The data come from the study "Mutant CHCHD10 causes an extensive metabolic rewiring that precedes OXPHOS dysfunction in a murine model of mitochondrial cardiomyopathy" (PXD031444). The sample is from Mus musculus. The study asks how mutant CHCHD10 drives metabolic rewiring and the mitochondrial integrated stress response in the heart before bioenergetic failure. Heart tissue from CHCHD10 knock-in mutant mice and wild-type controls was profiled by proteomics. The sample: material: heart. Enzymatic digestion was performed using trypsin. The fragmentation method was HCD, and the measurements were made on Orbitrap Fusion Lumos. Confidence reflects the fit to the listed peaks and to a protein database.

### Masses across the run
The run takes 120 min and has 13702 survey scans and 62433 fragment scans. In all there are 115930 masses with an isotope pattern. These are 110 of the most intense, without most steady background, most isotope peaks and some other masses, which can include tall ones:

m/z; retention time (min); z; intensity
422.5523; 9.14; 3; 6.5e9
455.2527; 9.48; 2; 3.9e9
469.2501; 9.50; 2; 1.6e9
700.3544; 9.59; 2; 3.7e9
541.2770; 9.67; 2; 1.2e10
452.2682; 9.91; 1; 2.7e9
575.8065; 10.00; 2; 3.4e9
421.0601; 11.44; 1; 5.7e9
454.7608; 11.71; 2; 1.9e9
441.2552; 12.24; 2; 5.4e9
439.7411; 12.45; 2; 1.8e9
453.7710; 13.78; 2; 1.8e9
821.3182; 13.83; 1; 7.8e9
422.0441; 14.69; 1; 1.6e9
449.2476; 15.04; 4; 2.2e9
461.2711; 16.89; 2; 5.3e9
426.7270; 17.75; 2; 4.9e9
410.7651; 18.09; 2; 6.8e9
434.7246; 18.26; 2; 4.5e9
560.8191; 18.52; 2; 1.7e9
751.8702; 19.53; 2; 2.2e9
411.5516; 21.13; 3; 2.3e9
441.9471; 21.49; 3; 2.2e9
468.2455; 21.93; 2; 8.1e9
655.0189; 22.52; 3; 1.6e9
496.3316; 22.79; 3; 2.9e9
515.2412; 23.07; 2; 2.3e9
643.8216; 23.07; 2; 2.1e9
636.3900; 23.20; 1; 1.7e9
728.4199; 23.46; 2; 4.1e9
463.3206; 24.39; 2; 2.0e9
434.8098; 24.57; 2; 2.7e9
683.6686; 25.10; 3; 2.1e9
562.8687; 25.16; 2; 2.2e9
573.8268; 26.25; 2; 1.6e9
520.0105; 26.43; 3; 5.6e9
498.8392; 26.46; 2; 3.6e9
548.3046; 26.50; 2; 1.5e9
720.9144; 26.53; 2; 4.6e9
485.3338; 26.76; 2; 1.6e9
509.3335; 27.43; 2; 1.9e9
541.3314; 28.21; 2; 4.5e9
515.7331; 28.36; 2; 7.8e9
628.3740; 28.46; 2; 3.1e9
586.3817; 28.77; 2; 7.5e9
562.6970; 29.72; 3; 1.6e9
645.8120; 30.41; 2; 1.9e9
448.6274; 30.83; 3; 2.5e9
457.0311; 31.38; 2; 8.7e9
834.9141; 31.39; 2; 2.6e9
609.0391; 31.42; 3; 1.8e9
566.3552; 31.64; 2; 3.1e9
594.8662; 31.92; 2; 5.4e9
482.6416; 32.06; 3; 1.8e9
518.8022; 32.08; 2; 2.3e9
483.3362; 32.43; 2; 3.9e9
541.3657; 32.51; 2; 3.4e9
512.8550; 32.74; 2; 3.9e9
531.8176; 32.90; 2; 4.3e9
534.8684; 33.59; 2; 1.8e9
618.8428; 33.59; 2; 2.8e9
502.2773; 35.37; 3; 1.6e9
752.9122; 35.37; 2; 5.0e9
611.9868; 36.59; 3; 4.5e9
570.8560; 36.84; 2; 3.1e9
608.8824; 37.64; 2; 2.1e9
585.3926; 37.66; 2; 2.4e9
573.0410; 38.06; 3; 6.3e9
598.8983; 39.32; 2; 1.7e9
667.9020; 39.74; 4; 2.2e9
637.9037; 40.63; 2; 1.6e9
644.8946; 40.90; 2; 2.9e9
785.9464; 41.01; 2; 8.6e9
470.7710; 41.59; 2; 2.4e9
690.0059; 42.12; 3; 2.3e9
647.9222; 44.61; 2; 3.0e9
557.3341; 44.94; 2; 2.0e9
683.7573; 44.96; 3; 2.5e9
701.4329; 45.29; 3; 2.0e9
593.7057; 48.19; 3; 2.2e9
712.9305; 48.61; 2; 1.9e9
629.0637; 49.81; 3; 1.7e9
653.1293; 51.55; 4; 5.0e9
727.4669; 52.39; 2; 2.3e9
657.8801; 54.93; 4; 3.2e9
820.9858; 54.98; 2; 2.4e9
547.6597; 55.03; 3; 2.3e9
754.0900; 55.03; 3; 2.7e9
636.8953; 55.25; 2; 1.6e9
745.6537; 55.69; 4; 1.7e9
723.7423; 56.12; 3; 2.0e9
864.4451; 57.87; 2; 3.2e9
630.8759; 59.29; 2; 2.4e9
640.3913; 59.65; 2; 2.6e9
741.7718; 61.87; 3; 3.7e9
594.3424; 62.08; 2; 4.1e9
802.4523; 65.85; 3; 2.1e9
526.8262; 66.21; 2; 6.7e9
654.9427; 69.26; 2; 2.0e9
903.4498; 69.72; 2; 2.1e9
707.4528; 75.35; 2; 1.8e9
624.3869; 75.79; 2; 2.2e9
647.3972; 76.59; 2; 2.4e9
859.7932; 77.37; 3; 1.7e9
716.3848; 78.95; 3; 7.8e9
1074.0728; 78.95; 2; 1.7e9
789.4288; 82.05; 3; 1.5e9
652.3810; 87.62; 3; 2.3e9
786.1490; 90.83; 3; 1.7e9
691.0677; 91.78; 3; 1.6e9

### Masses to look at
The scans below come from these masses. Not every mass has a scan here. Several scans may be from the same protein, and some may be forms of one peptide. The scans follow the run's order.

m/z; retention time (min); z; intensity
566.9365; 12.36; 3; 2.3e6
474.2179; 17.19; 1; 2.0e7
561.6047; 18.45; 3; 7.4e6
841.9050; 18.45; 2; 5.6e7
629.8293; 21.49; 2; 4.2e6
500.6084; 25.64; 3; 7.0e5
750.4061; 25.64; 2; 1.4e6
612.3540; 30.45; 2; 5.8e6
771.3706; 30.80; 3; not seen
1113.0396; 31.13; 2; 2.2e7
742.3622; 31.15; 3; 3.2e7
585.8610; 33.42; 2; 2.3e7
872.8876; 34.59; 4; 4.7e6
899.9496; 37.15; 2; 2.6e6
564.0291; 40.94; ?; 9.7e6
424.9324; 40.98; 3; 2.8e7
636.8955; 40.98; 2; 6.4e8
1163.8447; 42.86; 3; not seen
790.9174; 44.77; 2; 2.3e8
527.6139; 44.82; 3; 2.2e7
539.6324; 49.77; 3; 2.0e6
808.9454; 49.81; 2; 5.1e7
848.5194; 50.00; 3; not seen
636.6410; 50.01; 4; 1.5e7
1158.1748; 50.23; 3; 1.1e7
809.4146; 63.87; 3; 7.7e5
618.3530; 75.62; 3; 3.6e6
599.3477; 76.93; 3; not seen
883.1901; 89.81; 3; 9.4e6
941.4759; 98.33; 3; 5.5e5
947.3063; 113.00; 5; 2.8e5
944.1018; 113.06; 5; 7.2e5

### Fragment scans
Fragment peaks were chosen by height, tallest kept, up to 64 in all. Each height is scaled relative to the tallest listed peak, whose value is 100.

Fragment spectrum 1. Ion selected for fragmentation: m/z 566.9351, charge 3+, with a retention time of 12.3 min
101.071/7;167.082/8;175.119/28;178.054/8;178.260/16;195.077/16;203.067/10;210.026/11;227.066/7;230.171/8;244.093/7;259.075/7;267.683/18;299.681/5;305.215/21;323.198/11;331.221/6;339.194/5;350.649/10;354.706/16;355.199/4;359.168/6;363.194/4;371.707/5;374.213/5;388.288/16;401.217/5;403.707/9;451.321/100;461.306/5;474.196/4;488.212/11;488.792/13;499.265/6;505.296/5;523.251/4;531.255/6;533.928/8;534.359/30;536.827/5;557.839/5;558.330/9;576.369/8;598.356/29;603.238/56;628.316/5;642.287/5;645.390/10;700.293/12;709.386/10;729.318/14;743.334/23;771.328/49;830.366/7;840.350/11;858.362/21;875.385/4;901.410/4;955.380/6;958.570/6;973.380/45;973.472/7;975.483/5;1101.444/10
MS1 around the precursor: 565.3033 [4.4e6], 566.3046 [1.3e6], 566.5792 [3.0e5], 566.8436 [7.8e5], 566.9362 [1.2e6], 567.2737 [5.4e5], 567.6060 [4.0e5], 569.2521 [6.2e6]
Sequence: (ac)-SDSRDPASDQM(ox)K(tmtpro) (99%)
Identified fragments:
y1 +K(tmtpro): 451.321
y2 +M(ox): 598.356
y2++: 299.681
b4: 488.212
b5 +D: 603.238
b6 +P: 700.293
b6++: 350.649
b7 +A: 771.328
b8 +S: 858.362
b9 +D: 973.380
b10 +Q: 1101.444
y2-CH4SO: 534.359
y2-CH4SO++: 267.683
y3-NH3: 709.386
y3-NH3++: 355.199
b2-H2O: 227.066
b8-H2O: 840.350
b9-H2O: 955.380
a7: 743.334
a8: 830.366
int. DS: 203.067
int. DQ: 244.093
int. DSR: 359.168
int. DSRD: 474.196
immonium Q: 101.071
intact tag: 305.215

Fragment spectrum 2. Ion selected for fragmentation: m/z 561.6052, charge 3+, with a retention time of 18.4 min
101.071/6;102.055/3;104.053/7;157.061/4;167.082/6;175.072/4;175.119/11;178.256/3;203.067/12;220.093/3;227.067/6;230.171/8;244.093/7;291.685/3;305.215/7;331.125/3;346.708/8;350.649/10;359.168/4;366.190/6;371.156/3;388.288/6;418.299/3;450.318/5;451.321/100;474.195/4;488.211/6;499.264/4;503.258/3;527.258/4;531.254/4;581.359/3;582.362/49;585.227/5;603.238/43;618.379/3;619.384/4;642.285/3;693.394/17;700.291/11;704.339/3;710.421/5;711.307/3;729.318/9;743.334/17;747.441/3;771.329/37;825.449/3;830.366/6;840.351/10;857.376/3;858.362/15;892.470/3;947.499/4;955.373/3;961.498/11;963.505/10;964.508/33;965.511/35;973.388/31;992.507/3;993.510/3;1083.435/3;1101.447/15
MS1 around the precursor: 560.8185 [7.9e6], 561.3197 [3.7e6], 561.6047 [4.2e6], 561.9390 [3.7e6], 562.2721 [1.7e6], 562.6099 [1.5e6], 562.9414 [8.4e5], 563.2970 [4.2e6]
Compared with scan 1, this peptide measures about 15.99 Da lighter. Shared peaks include scan 1's b5, b6, b6++, b7, b8, b9, b10 and y1. Moved by the same mass, divided by the ion's charge: that scan's y2 to 582.362, y2++ to 291.685.
Sequence: (ac)-SDSRDPASDQMK(tmtpro) (99%)
Identified fragments:
y1 +K(tmtpro): 451.321
y2 +M: 582.362
y2++: 291.685
y3 +Q: 710.421
y4 +D: 825.449
b4: 488.211
b5 +D: 603.238
b6 +P: 700.291
b6++: 350.649
b7 +A: 771.329
b8 +S: 858.362
b9 +D: 973.388
b10 +Q: 1101.447
y3-NH3: 693.394
y6-H2O: 965.511
b2-H2O: 227.067
b5-H2O: 585.227
b8-H2O: 840.351
b9-H2O: 955.373
b10-H2O: 1083.435
a1: 102.055
a7: 743.334
a8: 830.366
int. DS-CO: 175.072
int. DS: 203.067
int. DQ: 244.093
int. SDQ: 331.125
int. DSR: 359.168
int. DPAS: 371.156
int. DSRD: 474.195
immonium Q: 101.071
immonium M: 104.053
intact tag: 305.215

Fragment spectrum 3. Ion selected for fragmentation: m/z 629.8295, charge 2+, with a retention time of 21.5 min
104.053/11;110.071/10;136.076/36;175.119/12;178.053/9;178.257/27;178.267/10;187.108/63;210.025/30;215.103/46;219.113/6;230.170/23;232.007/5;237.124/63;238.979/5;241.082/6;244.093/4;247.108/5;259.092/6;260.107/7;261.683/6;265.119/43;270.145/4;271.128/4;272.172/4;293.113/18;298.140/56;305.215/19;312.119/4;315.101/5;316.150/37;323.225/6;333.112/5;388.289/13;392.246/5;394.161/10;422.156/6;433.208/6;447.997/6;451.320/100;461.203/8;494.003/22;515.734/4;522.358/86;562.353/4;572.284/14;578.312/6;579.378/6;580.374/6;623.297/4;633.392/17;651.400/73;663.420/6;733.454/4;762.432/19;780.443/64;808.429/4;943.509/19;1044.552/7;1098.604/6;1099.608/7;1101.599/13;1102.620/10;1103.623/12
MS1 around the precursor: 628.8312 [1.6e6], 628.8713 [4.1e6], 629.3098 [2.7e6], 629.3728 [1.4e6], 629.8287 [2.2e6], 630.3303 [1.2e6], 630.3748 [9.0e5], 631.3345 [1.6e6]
Sequence: DVTYEEAK(tmtpro) (99%)
Identified fragments:
y1 +K(tmtpro): 451.320
y2 +A: 522.358
y3 +E: 651.400
y4 +E: 780.443
y5 +Y: 943.509
y6 +T: 1044.552
b2 +DV: 215.103
b3 +T: 316.150
y3-H2O: 633.392
y4-H2O: 762.432
b3-H2O: 298.140
b4-H2O: 461.203
a2: 187.108
int. TY-CO: 237.124
int. EE-H2O: 241.082
int. TY-H2O: 247.108
int. EE: 259.092
int. TY: 265.119
int. YE: 293.113
int. TYE: 394.161
int. YEE: 422.156
immonium Y: 136.076
intact tag: 305.215

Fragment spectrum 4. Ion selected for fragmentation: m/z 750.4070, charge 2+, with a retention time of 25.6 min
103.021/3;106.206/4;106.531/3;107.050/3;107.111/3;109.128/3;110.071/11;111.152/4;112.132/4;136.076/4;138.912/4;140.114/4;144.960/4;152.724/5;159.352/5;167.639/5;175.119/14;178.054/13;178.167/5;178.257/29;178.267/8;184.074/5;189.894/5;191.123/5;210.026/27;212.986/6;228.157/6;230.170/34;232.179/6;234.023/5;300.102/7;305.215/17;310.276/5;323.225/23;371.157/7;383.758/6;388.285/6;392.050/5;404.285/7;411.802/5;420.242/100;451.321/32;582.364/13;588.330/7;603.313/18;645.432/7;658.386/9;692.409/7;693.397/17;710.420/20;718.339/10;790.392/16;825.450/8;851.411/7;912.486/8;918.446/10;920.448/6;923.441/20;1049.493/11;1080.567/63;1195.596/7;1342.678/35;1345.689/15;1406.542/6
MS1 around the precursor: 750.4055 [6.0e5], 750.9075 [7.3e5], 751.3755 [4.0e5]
Relative to scan 2, this peptide measures about 182.99 Da lighter. Recurring here: that scan's y1, y2, y3 and y4. Moved by the same mass: scan 2's b5 to 420.242 (b1 here), b7 to 588.330 (b3 here), b9 to 790.392 (b5 here), b10 to 918.446 (b6 here).
Sequence: (tmtpro)-DPASDQMK(tmtpro) (99%)
Identified fragments:
y1 +K(tmtpro): 451.321
y2 +M: 582.364
y3 +Q: 710.420
y4 +D: 825.450
y5 +S: 912.486
y7 +PA: 1080.567
b1 +(tmtpro)-D: 420.242
b3 +PA: 588.330
b5 +SD: 790.392
b6 +Q: 918.446
b7 +M: 1049.493
y3-H2O: 692.409
y3-NH3: 693.397
int. PASD: 371.157
intact tag: 305.215

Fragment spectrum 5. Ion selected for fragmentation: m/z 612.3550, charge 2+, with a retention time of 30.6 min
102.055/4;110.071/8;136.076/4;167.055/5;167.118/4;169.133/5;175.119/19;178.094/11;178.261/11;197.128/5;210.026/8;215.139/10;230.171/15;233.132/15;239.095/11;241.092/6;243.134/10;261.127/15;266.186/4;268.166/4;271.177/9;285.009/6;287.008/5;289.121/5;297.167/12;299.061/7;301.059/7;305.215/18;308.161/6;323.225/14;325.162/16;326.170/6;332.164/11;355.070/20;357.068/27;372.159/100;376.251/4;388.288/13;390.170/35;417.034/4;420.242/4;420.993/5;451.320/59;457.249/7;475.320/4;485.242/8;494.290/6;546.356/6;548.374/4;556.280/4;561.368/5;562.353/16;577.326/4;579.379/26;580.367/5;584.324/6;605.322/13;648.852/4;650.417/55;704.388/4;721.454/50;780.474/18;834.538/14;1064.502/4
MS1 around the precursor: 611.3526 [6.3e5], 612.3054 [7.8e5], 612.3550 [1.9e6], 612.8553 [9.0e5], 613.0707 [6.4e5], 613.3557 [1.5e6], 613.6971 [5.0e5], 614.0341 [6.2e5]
Sequence: EIM(ox)IAAQK(tmtpro) (99%)
Identified fragments:
y1 +K(tmtpro): 451.320
y2 +Q: 579.379
y3 +A: 650.417
y4 +A: 721.454
y5 +I: 834.538
b2 +EI: 243.134
b3 +M(ox): 390.170
y2-H2O: 561.368
y2-NH3: 562.353
b3-CH4SO: 326.170
b3-H2O: 372.159
b4-H2O: 485.242
b5-H2O: 556.280
a1: 102.055
a2: 215.139
int. IM(ox)-CO: 233.132
int. IM(ox): 261.127
int. M(ox)IA: 332.164
intact tag: 305.215

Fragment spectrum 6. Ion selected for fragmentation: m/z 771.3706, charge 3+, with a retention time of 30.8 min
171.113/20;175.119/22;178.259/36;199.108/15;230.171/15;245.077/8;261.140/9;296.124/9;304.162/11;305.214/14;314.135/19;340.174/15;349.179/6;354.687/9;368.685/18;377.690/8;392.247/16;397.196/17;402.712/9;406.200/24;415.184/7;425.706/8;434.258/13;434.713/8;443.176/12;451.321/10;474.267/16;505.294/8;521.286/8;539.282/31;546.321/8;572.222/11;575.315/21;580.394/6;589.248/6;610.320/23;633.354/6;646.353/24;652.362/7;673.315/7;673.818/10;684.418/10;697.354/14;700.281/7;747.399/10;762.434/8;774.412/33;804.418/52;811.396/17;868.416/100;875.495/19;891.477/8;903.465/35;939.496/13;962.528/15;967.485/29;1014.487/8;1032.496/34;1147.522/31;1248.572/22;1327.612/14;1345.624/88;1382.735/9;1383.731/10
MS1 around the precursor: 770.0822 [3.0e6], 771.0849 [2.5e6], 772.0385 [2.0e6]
Sequence: (tmtpro)-SM(ox)ASGGGVPTDEEQATGLER (99%)
Identified fragments:
y1 +R: 175.119
y2 +E: 304.162
y4 +GL: 474.267
y5 +T: 575.315
y6 +A: 646.353
y7 +Q: 774.412
y9 +EE: 1032.496
y10 +D: 1147.522
y11 +T: 1248.572
y12 +P: 1345.624
y12++: 673.315
b1 +(tmtpro)-S: 392.247
b2 +M(ox): 539.282
b3 +A: 610.320
b4 +S: 697.354
b6 +GG: 811.396
b7 +G: 868.416
b8 +V: 967.485
y9-H2O: 1014.487
y12-H2O: 1327.612
b3-CH4SO: 546.321
b4-CH4SO: 633.354
b6-CH4SO: 747.399
b7-CH4SO: 804.418
a8: 939.496
int. GL: 171.113
int. PT: 199.108
int. DE: 245.077
int. PTD-H2O: 296.124
int. PTD: 314.135
int. PTDE: 443.176
int. PTDEE: 572.222
int. PTDEEQ: 700.281
intact tag: 305.214
y12++ M+1: 673.818

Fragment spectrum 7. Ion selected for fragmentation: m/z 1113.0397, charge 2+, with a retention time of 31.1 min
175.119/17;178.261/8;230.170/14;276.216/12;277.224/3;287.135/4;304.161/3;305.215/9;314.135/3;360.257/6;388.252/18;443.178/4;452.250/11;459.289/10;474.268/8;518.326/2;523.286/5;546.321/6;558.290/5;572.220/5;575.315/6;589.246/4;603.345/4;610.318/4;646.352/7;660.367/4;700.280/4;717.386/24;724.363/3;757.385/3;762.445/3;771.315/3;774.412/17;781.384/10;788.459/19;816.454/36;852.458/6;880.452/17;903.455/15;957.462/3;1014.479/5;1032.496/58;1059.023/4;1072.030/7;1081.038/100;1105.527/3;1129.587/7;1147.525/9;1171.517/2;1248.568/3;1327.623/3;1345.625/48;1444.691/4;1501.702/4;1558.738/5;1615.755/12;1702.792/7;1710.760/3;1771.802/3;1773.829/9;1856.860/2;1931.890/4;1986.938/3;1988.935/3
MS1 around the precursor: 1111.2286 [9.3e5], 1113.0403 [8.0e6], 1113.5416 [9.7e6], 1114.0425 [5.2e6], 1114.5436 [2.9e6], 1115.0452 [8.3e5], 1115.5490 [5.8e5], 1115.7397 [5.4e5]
Compared with scan 6, the neutral mass is about 87.03 Da lighter. The peaks in common include scan 6's y4, y5, y6, y7, y9, y10, y11 and y12. Shifted by that mass: that scan's b2 to 452.250 (b1 here), b3 to 523.286 (b2 here), b4 to 610.318 (b3 here), b6 to 724.363 (b5 here), b7 to 781.384 (b6 here).
Sequence: (tmtpro)-M(ox)ASGGGVPTDEEQATGLER (99%)
Identified fragments:
y1 +R: 175.119
y2 +E: 304.161
y4 +GL: 474.268
y5 +T: 575.315
y6 +A: 646.352
y7 +Q: 774.412
y8 +E: 903.455
y9 +E: 1032.496
y10 +D: 1147.525
y11 +T: 1248.568
y12 +P: 1345.625
y13 +V: 1444.691
y14 +G: 1501.702
y15 +G: 1558.738
y16 +G: 1615.755
y17 +S: 1702.792
y18 +A: 1773.829
b1 +(tmtpro)-M(ox): 452.250
b2 +A: 523.286
b3 +S: 610.318
b5 +GG: 724.363
b6 +G: 781.384
b7 +V: 880.452
y2-NH3: 287.135
y5-NH3: 558.290
y7-NH3: 757.385
y9-H2O: 1014.479
y12-H2O: 1327.623
b2-CH4SO: 459.289
b3-CH4SO: 546.321
b4-CH4SO: 603.345
b5-CH4SO: 660.367
b6-CH4SO: 717.386
b7-CH4SO: 816.454
b10-CH4SO: 1129.587
a7: 852.458
parent-CH4SO++: 1081.038
int. PTD: 314.135
int. PTDE: 443.178
int. PTDEE: 572.220
int. PTDEEQ: 700.280
intact tag: 305.215

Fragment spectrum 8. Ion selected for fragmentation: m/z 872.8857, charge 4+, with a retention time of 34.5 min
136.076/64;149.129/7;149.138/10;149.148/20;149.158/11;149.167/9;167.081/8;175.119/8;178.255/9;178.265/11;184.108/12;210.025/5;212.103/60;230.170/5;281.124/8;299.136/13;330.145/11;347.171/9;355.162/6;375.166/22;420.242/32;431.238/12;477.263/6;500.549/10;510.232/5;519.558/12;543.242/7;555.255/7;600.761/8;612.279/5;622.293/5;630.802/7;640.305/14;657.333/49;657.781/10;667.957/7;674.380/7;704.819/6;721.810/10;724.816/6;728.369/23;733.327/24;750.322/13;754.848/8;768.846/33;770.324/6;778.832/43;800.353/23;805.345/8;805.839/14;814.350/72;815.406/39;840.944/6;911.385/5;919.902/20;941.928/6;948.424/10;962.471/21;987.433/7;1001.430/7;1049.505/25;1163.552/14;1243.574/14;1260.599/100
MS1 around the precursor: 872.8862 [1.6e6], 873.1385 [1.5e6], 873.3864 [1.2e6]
Sequence: (tmtpro)-DGPM(ox)C(cam)MHDNQGGAPNYYPNSFSAPEQQR (60%); or (tmtpro)-DGPMC(cam)M(ox)HDNQGGAPNYYPNSFSAPEQQR (30%)
Identified fragments under the best match:
y1 +R: 175.119
y3 +QQ: 431.238
y5 +PE: 657.333
y6 +A: 728.369
y7 +S: 815.406
y8 +F: 962.471
y9 +S: 1049.505
y10 +N: 1163.552
y11 +P: 1260.599
y11++: 630.802
b1 +(tmtpro)-D: 420.242
b2 +G: 477.263
y5-NH3: 640.305
y11-NH3: 1243.574
y11-NH3++: 622.293
b6-CH4SO: 948.424
int. PN-CO: 184.108
int. PN: 212.103
int. PNS-H2O: 281.124
int. PNS: 299.136
int. PEQ: 355.162
int. PNY: 375.166
immonium Y: 136.076

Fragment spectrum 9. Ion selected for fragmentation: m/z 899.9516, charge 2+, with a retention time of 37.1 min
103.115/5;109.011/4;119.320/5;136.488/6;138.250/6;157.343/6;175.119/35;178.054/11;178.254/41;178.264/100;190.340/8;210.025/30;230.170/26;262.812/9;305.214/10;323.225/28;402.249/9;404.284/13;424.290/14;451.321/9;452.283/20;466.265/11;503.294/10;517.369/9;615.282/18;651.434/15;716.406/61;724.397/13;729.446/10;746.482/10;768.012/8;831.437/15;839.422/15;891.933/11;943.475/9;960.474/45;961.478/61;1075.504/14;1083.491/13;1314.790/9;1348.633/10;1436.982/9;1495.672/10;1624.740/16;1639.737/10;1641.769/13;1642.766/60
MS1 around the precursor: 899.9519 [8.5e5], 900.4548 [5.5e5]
Sequence: (tmtpro)-FNSAN(deam)EDNVTQVR (99%)
Identified fragments:
y1 +R: 175.119
y3 +QV: 402.249
y4 +T: 503.294
y6 +NV: 716.406
y7 +D: 831.437
y8 +E: 960.474
y9 +N(deam): 1075.504
b1 +(tmtpro)-F: 452.283
b4 +NSA: 724.397
b5 +N(deam): 839.422
b7 +ED: 1083.491
a1: 424.290
intact tag: 305.214

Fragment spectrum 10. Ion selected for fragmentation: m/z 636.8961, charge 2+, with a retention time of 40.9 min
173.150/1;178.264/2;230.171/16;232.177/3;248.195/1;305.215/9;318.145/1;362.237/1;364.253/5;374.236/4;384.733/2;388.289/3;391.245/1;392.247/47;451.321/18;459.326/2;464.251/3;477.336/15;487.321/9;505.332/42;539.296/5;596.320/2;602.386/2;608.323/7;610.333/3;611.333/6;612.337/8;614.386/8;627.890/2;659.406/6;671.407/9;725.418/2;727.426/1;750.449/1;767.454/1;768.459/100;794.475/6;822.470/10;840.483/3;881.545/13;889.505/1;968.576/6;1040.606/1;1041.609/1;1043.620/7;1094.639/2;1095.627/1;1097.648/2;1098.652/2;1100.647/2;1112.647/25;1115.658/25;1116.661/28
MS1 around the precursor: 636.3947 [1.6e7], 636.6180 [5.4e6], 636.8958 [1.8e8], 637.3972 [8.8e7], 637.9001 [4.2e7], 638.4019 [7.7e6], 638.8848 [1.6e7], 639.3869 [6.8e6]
Sequence: (tmtpro)-SLPRRSPR (85%)
Identified fragments:
y5: 671.407
y6 +P: 768.459
y6++: 384.733
y7 +L: 881.545
b1 +(tmtpro)-S: 392.247
b2 +L: 505.332
b3 +P: 602.386
y6-H2O: 750.449
b2-H2O: 487.321
a1: 364.253
a2: 477.336
parent-H2O++: 627.890
intact tag: 305.215

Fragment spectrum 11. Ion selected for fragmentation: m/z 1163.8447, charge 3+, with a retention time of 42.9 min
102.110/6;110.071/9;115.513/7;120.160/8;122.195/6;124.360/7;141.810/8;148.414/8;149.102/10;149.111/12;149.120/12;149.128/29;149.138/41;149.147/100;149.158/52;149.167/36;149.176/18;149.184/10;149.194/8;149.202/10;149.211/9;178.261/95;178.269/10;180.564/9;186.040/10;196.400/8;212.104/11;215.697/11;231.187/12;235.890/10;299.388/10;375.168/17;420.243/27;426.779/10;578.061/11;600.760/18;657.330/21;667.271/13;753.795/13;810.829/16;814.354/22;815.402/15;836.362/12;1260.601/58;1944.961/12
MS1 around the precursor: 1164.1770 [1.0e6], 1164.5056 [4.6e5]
Sequence: (tmtpro)-DGPMC(cam)M(ox)HDNQGGAPNYYPNSFSAPEQQR as its M+1 isotope (30%); or (tmtpro)-DGPM(ox)C(cam)MHDNQGGAPNYYPNSFSAPEQQR as its M+1 isotope (25%)
Identified fragments under the best match:
y5: 657.330
y7 +SA: 815.402
y11: 1260.601
b1 +(tmtpro)-D: 420.243
b10++: 753.795
b12++ +GG: 810.829
immonium H: 110.071

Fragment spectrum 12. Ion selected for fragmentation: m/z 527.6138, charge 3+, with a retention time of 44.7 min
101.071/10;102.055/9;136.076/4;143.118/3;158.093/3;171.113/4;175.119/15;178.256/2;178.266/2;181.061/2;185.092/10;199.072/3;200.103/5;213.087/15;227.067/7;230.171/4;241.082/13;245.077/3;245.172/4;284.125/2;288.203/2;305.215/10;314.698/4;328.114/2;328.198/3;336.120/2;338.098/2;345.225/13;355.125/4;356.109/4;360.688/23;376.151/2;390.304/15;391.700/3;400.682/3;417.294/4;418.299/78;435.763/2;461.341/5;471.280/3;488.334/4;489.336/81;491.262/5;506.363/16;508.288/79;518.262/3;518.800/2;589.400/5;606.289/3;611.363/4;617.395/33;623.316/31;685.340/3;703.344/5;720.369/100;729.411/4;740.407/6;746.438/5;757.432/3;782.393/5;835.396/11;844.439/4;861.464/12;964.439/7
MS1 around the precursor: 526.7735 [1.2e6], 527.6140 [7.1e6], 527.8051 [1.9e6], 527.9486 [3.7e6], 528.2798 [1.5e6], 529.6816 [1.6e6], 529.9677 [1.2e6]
Sequence: (tmtpro)-LAQEDPDYGLR (99%)
Identified fragments:
y1 +R: 175.119
y2 +L: 288.203
y3 +G: 345.225
y4 +Y: 508.288
y5 +D: 623.316
y6 +P: 720.369
y6++: 360.688
y7 +D: 835.396
y8 +E: 964.439
b1 +(tmtpro)-L: 418.299
b2 +A: 489.336
b3 +Q: 617.395
b4 +E: 746.438
b5 +D: 861.464
y1-NH3: 158.093
y3-NH3: 328.198
y4-NH3: 491.262
y5-NH3: 606.289
y6-NH3: 703.344
b4-NH3: 729.411
b5-NH3: 844.439
a1: 390.304
a2: 461.341
a3: 589.400
int. GL-CO: 143.118
int. GL: 171.113
int. DP-CO: 185.092
int. AQ: 200.103
int. DP: 213.087
int. ED-H2O: 227.067
int. ED: 245.077
int. DPD: 328.114
int. DYG: 336.120
int. PDY: 376.151
immonium Q: 101.071
immonium E: 102.055
immonium Y: 136.076
intact tag: 305.215

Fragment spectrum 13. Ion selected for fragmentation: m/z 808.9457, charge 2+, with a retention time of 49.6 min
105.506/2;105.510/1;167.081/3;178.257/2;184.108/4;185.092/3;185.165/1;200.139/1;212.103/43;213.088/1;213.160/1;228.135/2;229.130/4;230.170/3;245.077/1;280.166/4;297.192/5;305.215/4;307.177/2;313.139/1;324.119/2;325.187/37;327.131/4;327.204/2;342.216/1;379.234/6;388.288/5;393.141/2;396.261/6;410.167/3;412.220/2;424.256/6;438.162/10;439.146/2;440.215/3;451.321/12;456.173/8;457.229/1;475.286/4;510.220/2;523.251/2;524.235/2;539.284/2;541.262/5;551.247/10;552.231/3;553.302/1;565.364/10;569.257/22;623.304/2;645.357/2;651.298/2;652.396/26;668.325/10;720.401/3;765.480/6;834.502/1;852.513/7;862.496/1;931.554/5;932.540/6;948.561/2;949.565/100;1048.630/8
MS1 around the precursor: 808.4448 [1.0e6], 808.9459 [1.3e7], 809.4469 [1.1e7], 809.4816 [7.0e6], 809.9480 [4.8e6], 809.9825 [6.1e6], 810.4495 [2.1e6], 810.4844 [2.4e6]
Sequence: EDPNLVPSISNK(tmtpro) (99%)
Identified fragments:
y1 +K(tmtpro): 451.321
y2 +N: 565.364
y3 +S: 652.396
y4 +I: 765.480
y5 +S: 852.513
y6 +P: 949.565
y6++: 475.286
y7 +V: 1048.630
b2 +ED: 245.077
b4 +PN: 456.173
b5 +L: 569.257
b6 +V: 668.325
y5-H2O: 834.502
y6-H2O: 931.554
y6-NH3: 932.540
b3-H2O: 324.119
b4-H2O: 438.162
b4-NH3: 439.146
b5-H2O: 551.247
b5-NH3: 552.231
b6-NH3: 651.298
a5: 541.262
int. PS-H2O: 167.081
int. PN-CO: 184.108
int. PS: 185.092
int. LV-CO: 185.165
int. NL-CO: 200.139
int. PN: 212.103
int. DP: 213.088
int. LV: 213.160
int. NL: 228.135
int. PNL: 325.187
int. DPN: 327.131
int. NLV: 327.204
int. PNLV: 424.256
int. DPNL: 440.215
intact tag: 305.215

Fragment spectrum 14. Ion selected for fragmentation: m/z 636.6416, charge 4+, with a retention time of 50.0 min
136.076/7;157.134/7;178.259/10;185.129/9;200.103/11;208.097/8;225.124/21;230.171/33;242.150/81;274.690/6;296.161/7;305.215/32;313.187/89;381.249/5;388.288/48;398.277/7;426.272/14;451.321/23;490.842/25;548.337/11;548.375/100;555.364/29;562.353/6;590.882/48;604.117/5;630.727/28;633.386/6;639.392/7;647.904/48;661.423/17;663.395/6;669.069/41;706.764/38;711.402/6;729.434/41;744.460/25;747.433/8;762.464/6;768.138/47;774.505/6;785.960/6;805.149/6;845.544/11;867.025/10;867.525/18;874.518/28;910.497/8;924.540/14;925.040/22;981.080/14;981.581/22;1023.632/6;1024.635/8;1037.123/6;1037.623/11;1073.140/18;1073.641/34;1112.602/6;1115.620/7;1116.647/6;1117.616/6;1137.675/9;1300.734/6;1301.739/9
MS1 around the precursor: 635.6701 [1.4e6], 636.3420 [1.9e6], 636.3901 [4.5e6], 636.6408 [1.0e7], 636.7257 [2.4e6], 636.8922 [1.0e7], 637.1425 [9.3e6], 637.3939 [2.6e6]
Sequence: IQALLDK(tmtpro)YNAEK(tmtpro)PK(tmtpro) (99%)
Identified fragments:
y1 +K(tmtpro): 451.321
y2 +P: 548.375
y2++: 274.690
y3++ +K(tmtpro): 490.842
y4++ +E: 555.364
y5++ +A: 590.882
y6++ +N: 647.904
y7++ +Y: 729.434
y8+++ +K(tmtpro): 630.727
y9+++ +D: 669.069
y10+++ +L: 706.764
y11+++ +L: 744.460
y12+++ +A: 768.138
b2 +IQ: 242.150
b3 +A: 313.187
b4 +L: 426.272
y6-NH3++: 639.392
b2-NH3: 225.124
b3-NH3: 296.161
a4: 398.277
int. AL-CO: 157.134
int. AL: 185.129
int. QA: 200.103
int. DK(tmtpro): 548.337
int. EK(tmtpro): 562.353
int. AEK(tmtpro): 633.386
int. LDK(tmtpro): 661.423
int. DK(tmtpro)Y: 711.402
int. NAEK(tmtpro): 747.433
int. LLDK(tmtpro): 774.505
immonium Y: 136.076
intact tag: 305.215

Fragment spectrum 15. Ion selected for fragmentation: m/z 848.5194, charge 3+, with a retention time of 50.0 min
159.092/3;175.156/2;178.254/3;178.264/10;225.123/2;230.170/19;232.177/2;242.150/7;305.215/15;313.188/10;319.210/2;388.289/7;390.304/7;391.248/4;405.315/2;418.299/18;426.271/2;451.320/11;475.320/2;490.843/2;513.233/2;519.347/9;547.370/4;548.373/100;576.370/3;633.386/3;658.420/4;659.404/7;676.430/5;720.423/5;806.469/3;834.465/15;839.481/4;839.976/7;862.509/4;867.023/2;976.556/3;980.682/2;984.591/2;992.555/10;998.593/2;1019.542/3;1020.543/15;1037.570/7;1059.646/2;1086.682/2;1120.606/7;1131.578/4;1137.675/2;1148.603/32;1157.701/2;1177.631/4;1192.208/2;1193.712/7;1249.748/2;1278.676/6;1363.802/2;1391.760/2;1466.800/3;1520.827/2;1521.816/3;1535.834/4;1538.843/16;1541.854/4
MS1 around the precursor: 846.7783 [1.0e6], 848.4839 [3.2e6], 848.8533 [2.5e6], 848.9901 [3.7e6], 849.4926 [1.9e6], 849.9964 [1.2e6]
The same neutral mass as scan 14, at another charge and at about the same time. The peaks in common include scan 14's b2, b3, b4, y1, y2 and y3++.
Sequence: IQALLDK(tmtpro)YNAEK(tmtpro)PK(tmtpro) (99%)
Identified fragments:
y1 +K(tmtpro): 451.320
y2 +P: 548.373
y3 +K(tmtpro): 980.682
y3++: 490.843
y10++: 1059.646
b2 +IQ: 242.150
b3 +A: 313.188
b4 +L: 426.271
b7 +LDK(tmtpro): 1086.682
b8 +Y: 1249.748
b9 +N: 1363.802
b12++ +AEK(tmtpro): 998.593
y7-H2O++: 720.423
b2-NH3: 225.123
int. AEK(tmtpro): 633.386
int. EK(tmtpro)P: 659.404
intact tag: 305.215

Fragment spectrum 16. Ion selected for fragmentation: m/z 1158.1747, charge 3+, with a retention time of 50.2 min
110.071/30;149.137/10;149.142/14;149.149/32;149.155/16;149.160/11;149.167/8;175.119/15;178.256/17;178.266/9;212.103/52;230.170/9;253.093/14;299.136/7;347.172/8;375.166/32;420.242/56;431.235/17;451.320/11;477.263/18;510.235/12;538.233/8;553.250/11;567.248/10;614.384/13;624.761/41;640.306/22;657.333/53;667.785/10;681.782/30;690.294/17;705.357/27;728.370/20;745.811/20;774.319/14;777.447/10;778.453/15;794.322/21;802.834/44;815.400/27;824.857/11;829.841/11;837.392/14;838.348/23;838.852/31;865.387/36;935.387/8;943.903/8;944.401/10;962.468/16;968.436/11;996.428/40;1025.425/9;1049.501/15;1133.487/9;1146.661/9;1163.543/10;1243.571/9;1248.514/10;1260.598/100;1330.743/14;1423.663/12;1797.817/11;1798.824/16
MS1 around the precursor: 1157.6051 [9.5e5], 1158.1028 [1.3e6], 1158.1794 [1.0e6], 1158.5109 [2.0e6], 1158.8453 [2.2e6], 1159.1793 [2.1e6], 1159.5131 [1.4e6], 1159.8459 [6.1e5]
Sequence: (tmtpro)-DGPMC(cam)MHDNQGGAPNYYPNSFSAPEQQR (99%)
Identified fragments:
y1 +R: 175.119
y3 +QQ: 431.235
y5 +PE: 657.333
y6 +A: 728.370
y7 +S: 815.400
y8 +F: 962.468
y9 +S: 1049.501
y10 +N: 1163.543
y11 +P: 1260.598
y12 +Y: 1423.663
y15 +PNY: 1797.817
b1 +(tmtpro)-D: 420.242
b2 +G: 477.263
b4 +PM: 705.357
b5 +C(cam): 865.387
b6 +M: 996.428
b7 +H: 1133.487
b7++: 567.248
b8 +D: 1248.514
b8++: 624.761
b9++ +N: 681.782
b10++ +Q: 745.811
b11++ +G: 774.319
b12++ +G: 802.834
b13++ +A: 838.348
b15++ +PN: 943.903
b16++ +Y: 1025.425
y5-NH3: 640.306
y11-NH3: 1243.571
b12-NH3++: 794.322
b13-NH3++: 829.841
b15-NH3++: 935.387
a5: 837.392
a6: 968.436
int. PN: 212.103
int. HD: 253.093
int. PNS: 299.136
int. PNY: 375.166
int. PNYY: 538.233
immonium H: 110.071
b13++ M+1: 838.852
b15++ M+1: 944.401
y15 M+1: 1798.824

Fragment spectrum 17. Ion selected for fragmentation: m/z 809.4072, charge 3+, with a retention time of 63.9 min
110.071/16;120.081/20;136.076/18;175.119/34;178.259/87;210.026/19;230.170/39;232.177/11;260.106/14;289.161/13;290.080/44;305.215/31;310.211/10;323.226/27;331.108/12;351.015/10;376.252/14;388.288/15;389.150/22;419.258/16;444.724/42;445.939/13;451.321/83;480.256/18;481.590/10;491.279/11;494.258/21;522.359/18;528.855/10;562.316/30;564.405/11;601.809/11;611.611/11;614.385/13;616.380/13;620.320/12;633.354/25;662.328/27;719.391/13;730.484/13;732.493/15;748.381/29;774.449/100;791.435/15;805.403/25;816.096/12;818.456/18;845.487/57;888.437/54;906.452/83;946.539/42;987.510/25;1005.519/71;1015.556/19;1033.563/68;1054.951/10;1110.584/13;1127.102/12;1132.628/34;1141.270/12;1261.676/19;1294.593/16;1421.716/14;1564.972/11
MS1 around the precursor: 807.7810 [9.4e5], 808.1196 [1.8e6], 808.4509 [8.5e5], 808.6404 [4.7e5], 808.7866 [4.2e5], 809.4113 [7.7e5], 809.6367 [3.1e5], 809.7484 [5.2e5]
Sequence: (tmtpro)-AGEADGTVC(cam)EVSTAGTTLLNR (90%)
Identified fragments:
y1 +R: 175.119
y2 +N: 289.161
y5 +TLL: 616.380
y7 +GT: 774.449
y8 +A: 845.487
y9 +T: 946.539
y10 +S: 1033.563
y11 +V: 1132.628
y12 +E: 1261.676
y13 +C(cam): 1421.716
b1 +(tmtpro)-A: 376.252
b3 +GE: 562.316
b4 +A: 633.354
b5 +D: 748.381
b6 +G: 805.403
b7 +T: 906.452
b8 +V: 1005.519
b10 +C(cam)E: 1294.593
y10-H2O: 1015.556
b7-H2O: 888.437
b8-H2O: 987.510
int. VC(cam): 260.106
int. C(cam)E: 290.080
int. VC(cam)E: 389.150
intact tag: 305.215

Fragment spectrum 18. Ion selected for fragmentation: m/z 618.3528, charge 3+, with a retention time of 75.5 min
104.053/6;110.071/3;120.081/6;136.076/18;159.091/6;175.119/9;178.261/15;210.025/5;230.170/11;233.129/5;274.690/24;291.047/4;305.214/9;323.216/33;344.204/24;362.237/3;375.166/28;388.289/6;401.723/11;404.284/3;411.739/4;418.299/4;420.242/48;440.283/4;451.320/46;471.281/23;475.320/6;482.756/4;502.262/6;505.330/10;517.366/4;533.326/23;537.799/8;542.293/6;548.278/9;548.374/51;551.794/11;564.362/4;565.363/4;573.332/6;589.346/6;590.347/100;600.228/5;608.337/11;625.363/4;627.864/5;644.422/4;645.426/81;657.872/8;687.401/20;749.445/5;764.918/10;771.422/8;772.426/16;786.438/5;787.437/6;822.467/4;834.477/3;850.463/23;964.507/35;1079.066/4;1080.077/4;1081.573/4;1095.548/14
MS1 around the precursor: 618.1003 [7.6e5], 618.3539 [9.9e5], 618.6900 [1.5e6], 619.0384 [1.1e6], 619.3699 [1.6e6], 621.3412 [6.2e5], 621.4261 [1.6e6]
Sequence: (tmtpro)-GLDPYNMLPPK(tmtpro) (99%)
Identified fragments:
y1 +K(tmtpro): 451.320
y2 +P: 548.374
y2++: 274.690
y3 +P: 645.426
y3++: 323.216
b1 +(tmtpro)-G: 362.237
b2 +L: 475.320
b3 +D: 590.347
b4 +P: 687.401
b5 +Y: 850.463
b6 +N: 964.507
b7 +M: 1095.548
a5: 822.467
int. PYN: 375.166
immonium M: 104.053
immonium Y: 136.076
intact tag: 305.214

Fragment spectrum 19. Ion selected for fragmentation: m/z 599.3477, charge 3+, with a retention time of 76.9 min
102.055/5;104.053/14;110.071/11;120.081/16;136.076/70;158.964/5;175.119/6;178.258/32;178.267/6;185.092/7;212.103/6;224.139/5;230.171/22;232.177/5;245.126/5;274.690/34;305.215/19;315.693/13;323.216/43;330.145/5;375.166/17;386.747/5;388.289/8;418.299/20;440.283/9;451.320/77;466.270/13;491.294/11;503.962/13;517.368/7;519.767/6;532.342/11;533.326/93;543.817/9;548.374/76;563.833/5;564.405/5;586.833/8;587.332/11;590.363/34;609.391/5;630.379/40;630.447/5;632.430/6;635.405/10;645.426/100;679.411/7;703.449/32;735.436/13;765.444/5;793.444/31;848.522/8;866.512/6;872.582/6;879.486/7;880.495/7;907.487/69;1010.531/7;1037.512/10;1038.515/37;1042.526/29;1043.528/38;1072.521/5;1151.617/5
Compared with scan 18, this peptide measures about 57.02 Da lighter. The peaks in common include that scan's y1, y2, y2++, y3 and y3++. Moved by the same mass: that scan's b2 to 418.299 (b1 here), b3 to 533.326 (b2 here), b4 to 630.379 (b3 here), b5 to 793.444 (b4 here), b6 to 907.487 (b5 here).
Sequence: (tmtpro)-LDPYNMLPPK(tmtpro) (99%)
Identified fragments:
y1 +K(tmtpro): 451.320
y2 +P: 548.374
y2++: 274.690
y3 +P: 645.426
y3++: 323.216
b1 +(tmtpro)-L: 418.299
b2 +D: 533.326
b3 +P: 630.379
b4 +Y: 793.444
b5 +N: 907.487
b7 +ML: 1151.617
a4: 765.444
a5: 879.486
int. PYN: 375.166
immonium M: 104.053
immonium Y: 136.076
intact tag: 305.215
a5 M+1: 880.495

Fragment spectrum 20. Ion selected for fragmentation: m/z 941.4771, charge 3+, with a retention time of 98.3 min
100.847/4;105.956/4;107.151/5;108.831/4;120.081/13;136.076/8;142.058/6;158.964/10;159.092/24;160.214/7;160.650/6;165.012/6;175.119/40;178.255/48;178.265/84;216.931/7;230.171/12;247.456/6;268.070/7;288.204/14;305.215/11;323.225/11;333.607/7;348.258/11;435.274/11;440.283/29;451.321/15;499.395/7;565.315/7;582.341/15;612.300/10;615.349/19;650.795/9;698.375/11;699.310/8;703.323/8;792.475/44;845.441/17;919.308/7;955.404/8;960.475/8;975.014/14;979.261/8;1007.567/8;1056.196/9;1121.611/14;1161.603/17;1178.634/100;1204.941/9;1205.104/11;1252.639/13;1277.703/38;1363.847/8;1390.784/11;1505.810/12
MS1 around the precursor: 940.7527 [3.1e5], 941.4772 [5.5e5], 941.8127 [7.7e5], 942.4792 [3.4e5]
Sequence: (tmtpro)-FYTEDGNWDLVGNNTPIFFIR (99%)
Identified fragments:
y1 +R: 175.119
y2 +I: 288.204
y3 +F: 435.274
y4 +F: 582.341
y6 +PI: 792.475
y8 +NT: 1007.567
y9 +N: 1121.611
y10 +G: 1178.634
y11 +V: 1277.703
y12 +L: 1390.784
y13 +D: 1505.810
b2 +(tmtpro)-FY: 615.349
b4 +TE: 845.441
b5 +D: 960.475
y4-NH3: 565.315
y10-NH3: 1161.603
b3-H2O: 698.375
immonium F: 120.081
immonium Y: 136.076
immonium W: 159.092
intact tag: 305.215

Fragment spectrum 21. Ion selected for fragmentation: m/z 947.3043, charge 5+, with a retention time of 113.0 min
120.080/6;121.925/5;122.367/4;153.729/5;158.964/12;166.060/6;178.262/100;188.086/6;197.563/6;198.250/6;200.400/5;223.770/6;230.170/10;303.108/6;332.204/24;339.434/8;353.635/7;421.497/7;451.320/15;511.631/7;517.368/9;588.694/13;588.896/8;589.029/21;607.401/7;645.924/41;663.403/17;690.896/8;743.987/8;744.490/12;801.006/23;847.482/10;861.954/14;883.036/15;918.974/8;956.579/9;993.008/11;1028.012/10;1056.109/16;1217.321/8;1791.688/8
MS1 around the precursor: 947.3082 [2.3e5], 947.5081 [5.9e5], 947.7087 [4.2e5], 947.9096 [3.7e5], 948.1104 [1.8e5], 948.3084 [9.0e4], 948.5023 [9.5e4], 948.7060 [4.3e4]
Sequence: (tmtpro)-LVLNK(tmtpro)NPVNYFAEVEQM(ox)AFDPSNM(ox)PPGIEPSPDK(tmtpro) (90%)
Identified fragments:
y1 +K(tmtpro): 451.320
y3 +PD: 663.403
y3++: 332.204
y5 +PS: 847.482
b2 +(tmtpro)-LV: 517.368
b4 +LN: 744.490
b5++ +K(tmtpro): 588.896
b6++ +N: 645.924
b8++ +PV: 743.987
b9++ +N: 801.006
b13++: 1056.109
immonium F: 120.080

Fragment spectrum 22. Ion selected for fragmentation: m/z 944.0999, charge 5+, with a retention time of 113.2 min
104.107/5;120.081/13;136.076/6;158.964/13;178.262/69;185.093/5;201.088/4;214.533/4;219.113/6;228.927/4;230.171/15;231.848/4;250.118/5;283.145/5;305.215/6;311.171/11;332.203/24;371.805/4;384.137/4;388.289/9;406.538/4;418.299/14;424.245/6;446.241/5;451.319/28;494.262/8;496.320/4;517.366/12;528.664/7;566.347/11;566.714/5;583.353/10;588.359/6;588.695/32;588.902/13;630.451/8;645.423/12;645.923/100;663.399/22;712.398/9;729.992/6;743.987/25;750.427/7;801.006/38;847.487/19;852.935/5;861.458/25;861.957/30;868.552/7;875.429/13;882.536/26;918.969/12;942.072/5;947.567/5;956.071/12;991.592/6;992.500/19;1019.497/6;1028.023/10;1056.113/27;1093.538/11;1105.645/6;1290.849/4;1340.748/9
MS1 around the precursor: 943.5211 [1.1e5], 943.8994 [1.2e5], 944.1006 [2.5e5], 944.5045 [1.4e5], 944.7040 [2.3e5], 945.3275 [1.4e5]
Compared with scan 21, this peptide measures about 16.02 Da lighter. Shared peaks include scan 21's b6++, b8++, b9++, b13++, y1, y3, y3++ and y5.
Sequence: (tmtpro)-LVLNK(tmtpro)NPVNYFAEVEQMAFDPSNM(ox)PPGIEPSPDK(tmtpro) (55%); or (tmtpro)-LVLNK(tmtpro)NPVNYFAEVEQM(ox)AFDPSNMPPGIEPSPDK(tmtpro) (45%)
Identified fragments under the best match:
y1 +K(tmtpro): 451.319
y2 +D: 566.347
y3 +P: 663.399
y3++: 332.203
y4 +S: 750.427
y5 +P: 847.487
y5++: 424.245
y10: 1340.748
b1 +(tmtpro)-L: 418.299
b2 +V: 517.366
b3 +L: 630.451
b5++ +NK(tmtpro): 588.902
b6 +N: 1290.849
b6++: 645.923
b8++ +PV: 743.987
b9++ +N: 801.006
b10++ +Y: 882.536
b11++ +F: 956.071
b12++ +A: 991.592
b13++ +E: 1056.113
b14++ +V: 1105.645
b11-NH3++: 947.567
int. PS: 185.093
int. AE: 201.088
int. FA: 219.113
int. NPV: 311.171
int. PPGIE: 494.262
immonium F: 120.081
immonium Y: 136.076
intact tag: 305.215

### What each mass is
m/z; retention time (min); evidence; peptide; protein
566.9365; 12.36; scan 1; (ac)-SDSRDPASDQM(ox)K(tmtpro); Cat
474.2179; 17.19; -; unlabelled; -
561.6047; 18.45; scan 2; (ac)-SDSRDPASDQMK(tmtpro); Cat
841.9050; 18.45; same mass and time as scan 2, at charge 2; (ac)-SDSRDPASDQMK(tmtpro); Cat
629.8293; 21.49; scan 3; DVTYEEAK(tmtpro); Rab14
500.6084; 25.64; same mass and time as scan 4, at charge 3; (tmtpro)-DPASDQMK(tmtpro); Cat
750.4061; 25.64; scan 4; (tmtpro)-DPASDQMK(tmtpro); Cat
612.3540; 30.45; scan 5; EIM(ox)IAAQK(tmtpro); Cox5b
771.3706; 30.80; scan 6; (tmtpro)-SM(ox)ASGGGVPTDEEQATGLER; Cox5b
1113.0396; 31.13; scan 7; (tmtpro)-M(ox)ASGGGVPTDEEQATGLER; Cox5b
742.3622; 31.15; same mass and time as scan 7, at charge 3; (tmtpro)-M(ox)ASGGGVPTDEEQATGLER; Cox5b
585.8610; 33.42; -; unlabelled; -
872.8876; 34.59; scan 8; (tmtpro)-DGPM(ox)C(cam)MHDNQGGAPNYYPNSFSAPEQQR (site uncertain); Cat
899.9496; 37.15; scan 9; (tmtpro)-FNSAN(deam)EDNVTQVR; Cat
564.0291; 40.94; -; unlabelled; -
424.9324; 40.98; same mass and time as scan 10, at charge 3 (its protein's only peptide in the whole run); (tmtpro)-SLPRRSPR; Uncharacterized protein (Q9D605) (rests on one peptide)
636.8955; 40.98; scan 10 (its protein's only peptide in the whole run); (tmtpro)-SLPRRSPR; Uncharacterized protein (Q9D605) (rests on one peptide)
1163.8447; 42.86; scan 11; (tmtpro)-DGPMC(cam)M(ox)HDNQGGAPNYYPNSFSAPEQQR as its M+1 isotope (only a guess); Cat, if the peptide is right
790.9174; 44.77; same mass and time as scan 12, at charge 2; (tmtpro)-LAQEDPDYGLR; Cat
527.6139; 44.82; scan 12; (tmtpro)-LAQEDPDYGLR; Cat
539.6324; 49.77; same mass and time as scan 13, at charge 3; EDPNLVPSISNK(tmtpro); Cox5b
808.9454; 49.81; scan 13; EDPNLVPSISNK(tmtpro); Cox5b
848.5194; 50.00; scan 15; IQALLDK(tmtpro)YNAEK(tmtpro)PK(tmtpro); Cat
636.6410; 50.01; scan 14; IQALLDK(tmtpro)YNAEK(tmtpro)PK(tmtpro); Cat
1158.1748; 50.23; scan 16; (tmtpro)-DGPMC(cam)MHDNQGGAPNYYPNSFSAPEQQR; Cat
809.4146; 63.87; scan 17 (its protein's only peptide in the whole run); (tmtpro)-AGEADGTVC(cam)EVSTAGTTLLNR; Golgb1 (rests on one peptide)
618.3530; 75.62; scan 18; (tmtpro)-GLDPYNMLPPK(tmtpro); Cox5b
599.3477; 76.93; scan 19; (tmtpro)-LDPYNMLPPK(tmtpro); Cox5b
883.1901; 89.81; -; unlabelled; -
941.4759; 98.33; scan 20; (tmtpro)-FYTEDGNWDLVGNNTPIFFIR; Cat
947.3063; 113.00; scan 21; (tmtpro)-LVLNK(tmtpro)NPVNYFAEVEQM(ox)AFDPSNM(ox)PPGIEPSPDK(tmtpro); Cat
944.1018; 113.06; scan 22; (tmtpro)-LVLNK(tmtpro)NPVNYFAEVEQMAFDPSNM(ox)PPGIEPSPDK(tmtpro) (site uncertain); Cat

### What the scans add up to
- Scans 1, 2, 4, 8, 9, 12, 14, 15, 16, 20, 21 and 22: 8 peptides of Catalase (Cat, P24270). These scans cover residues 2-13, 136-156, 253-263, 316-349, 389-416, 432-444 and 493-506 of its 527 residues. Scan 11 may belong here too.
- Scans 5, 6, 7, 13, 18 and 19: 6 peptides of Cytochrome c oxidase subunit 5B, mitochondrial (Cox5b, P19536). These scans cover residues 29-67 and 74-85 of its 128 residues.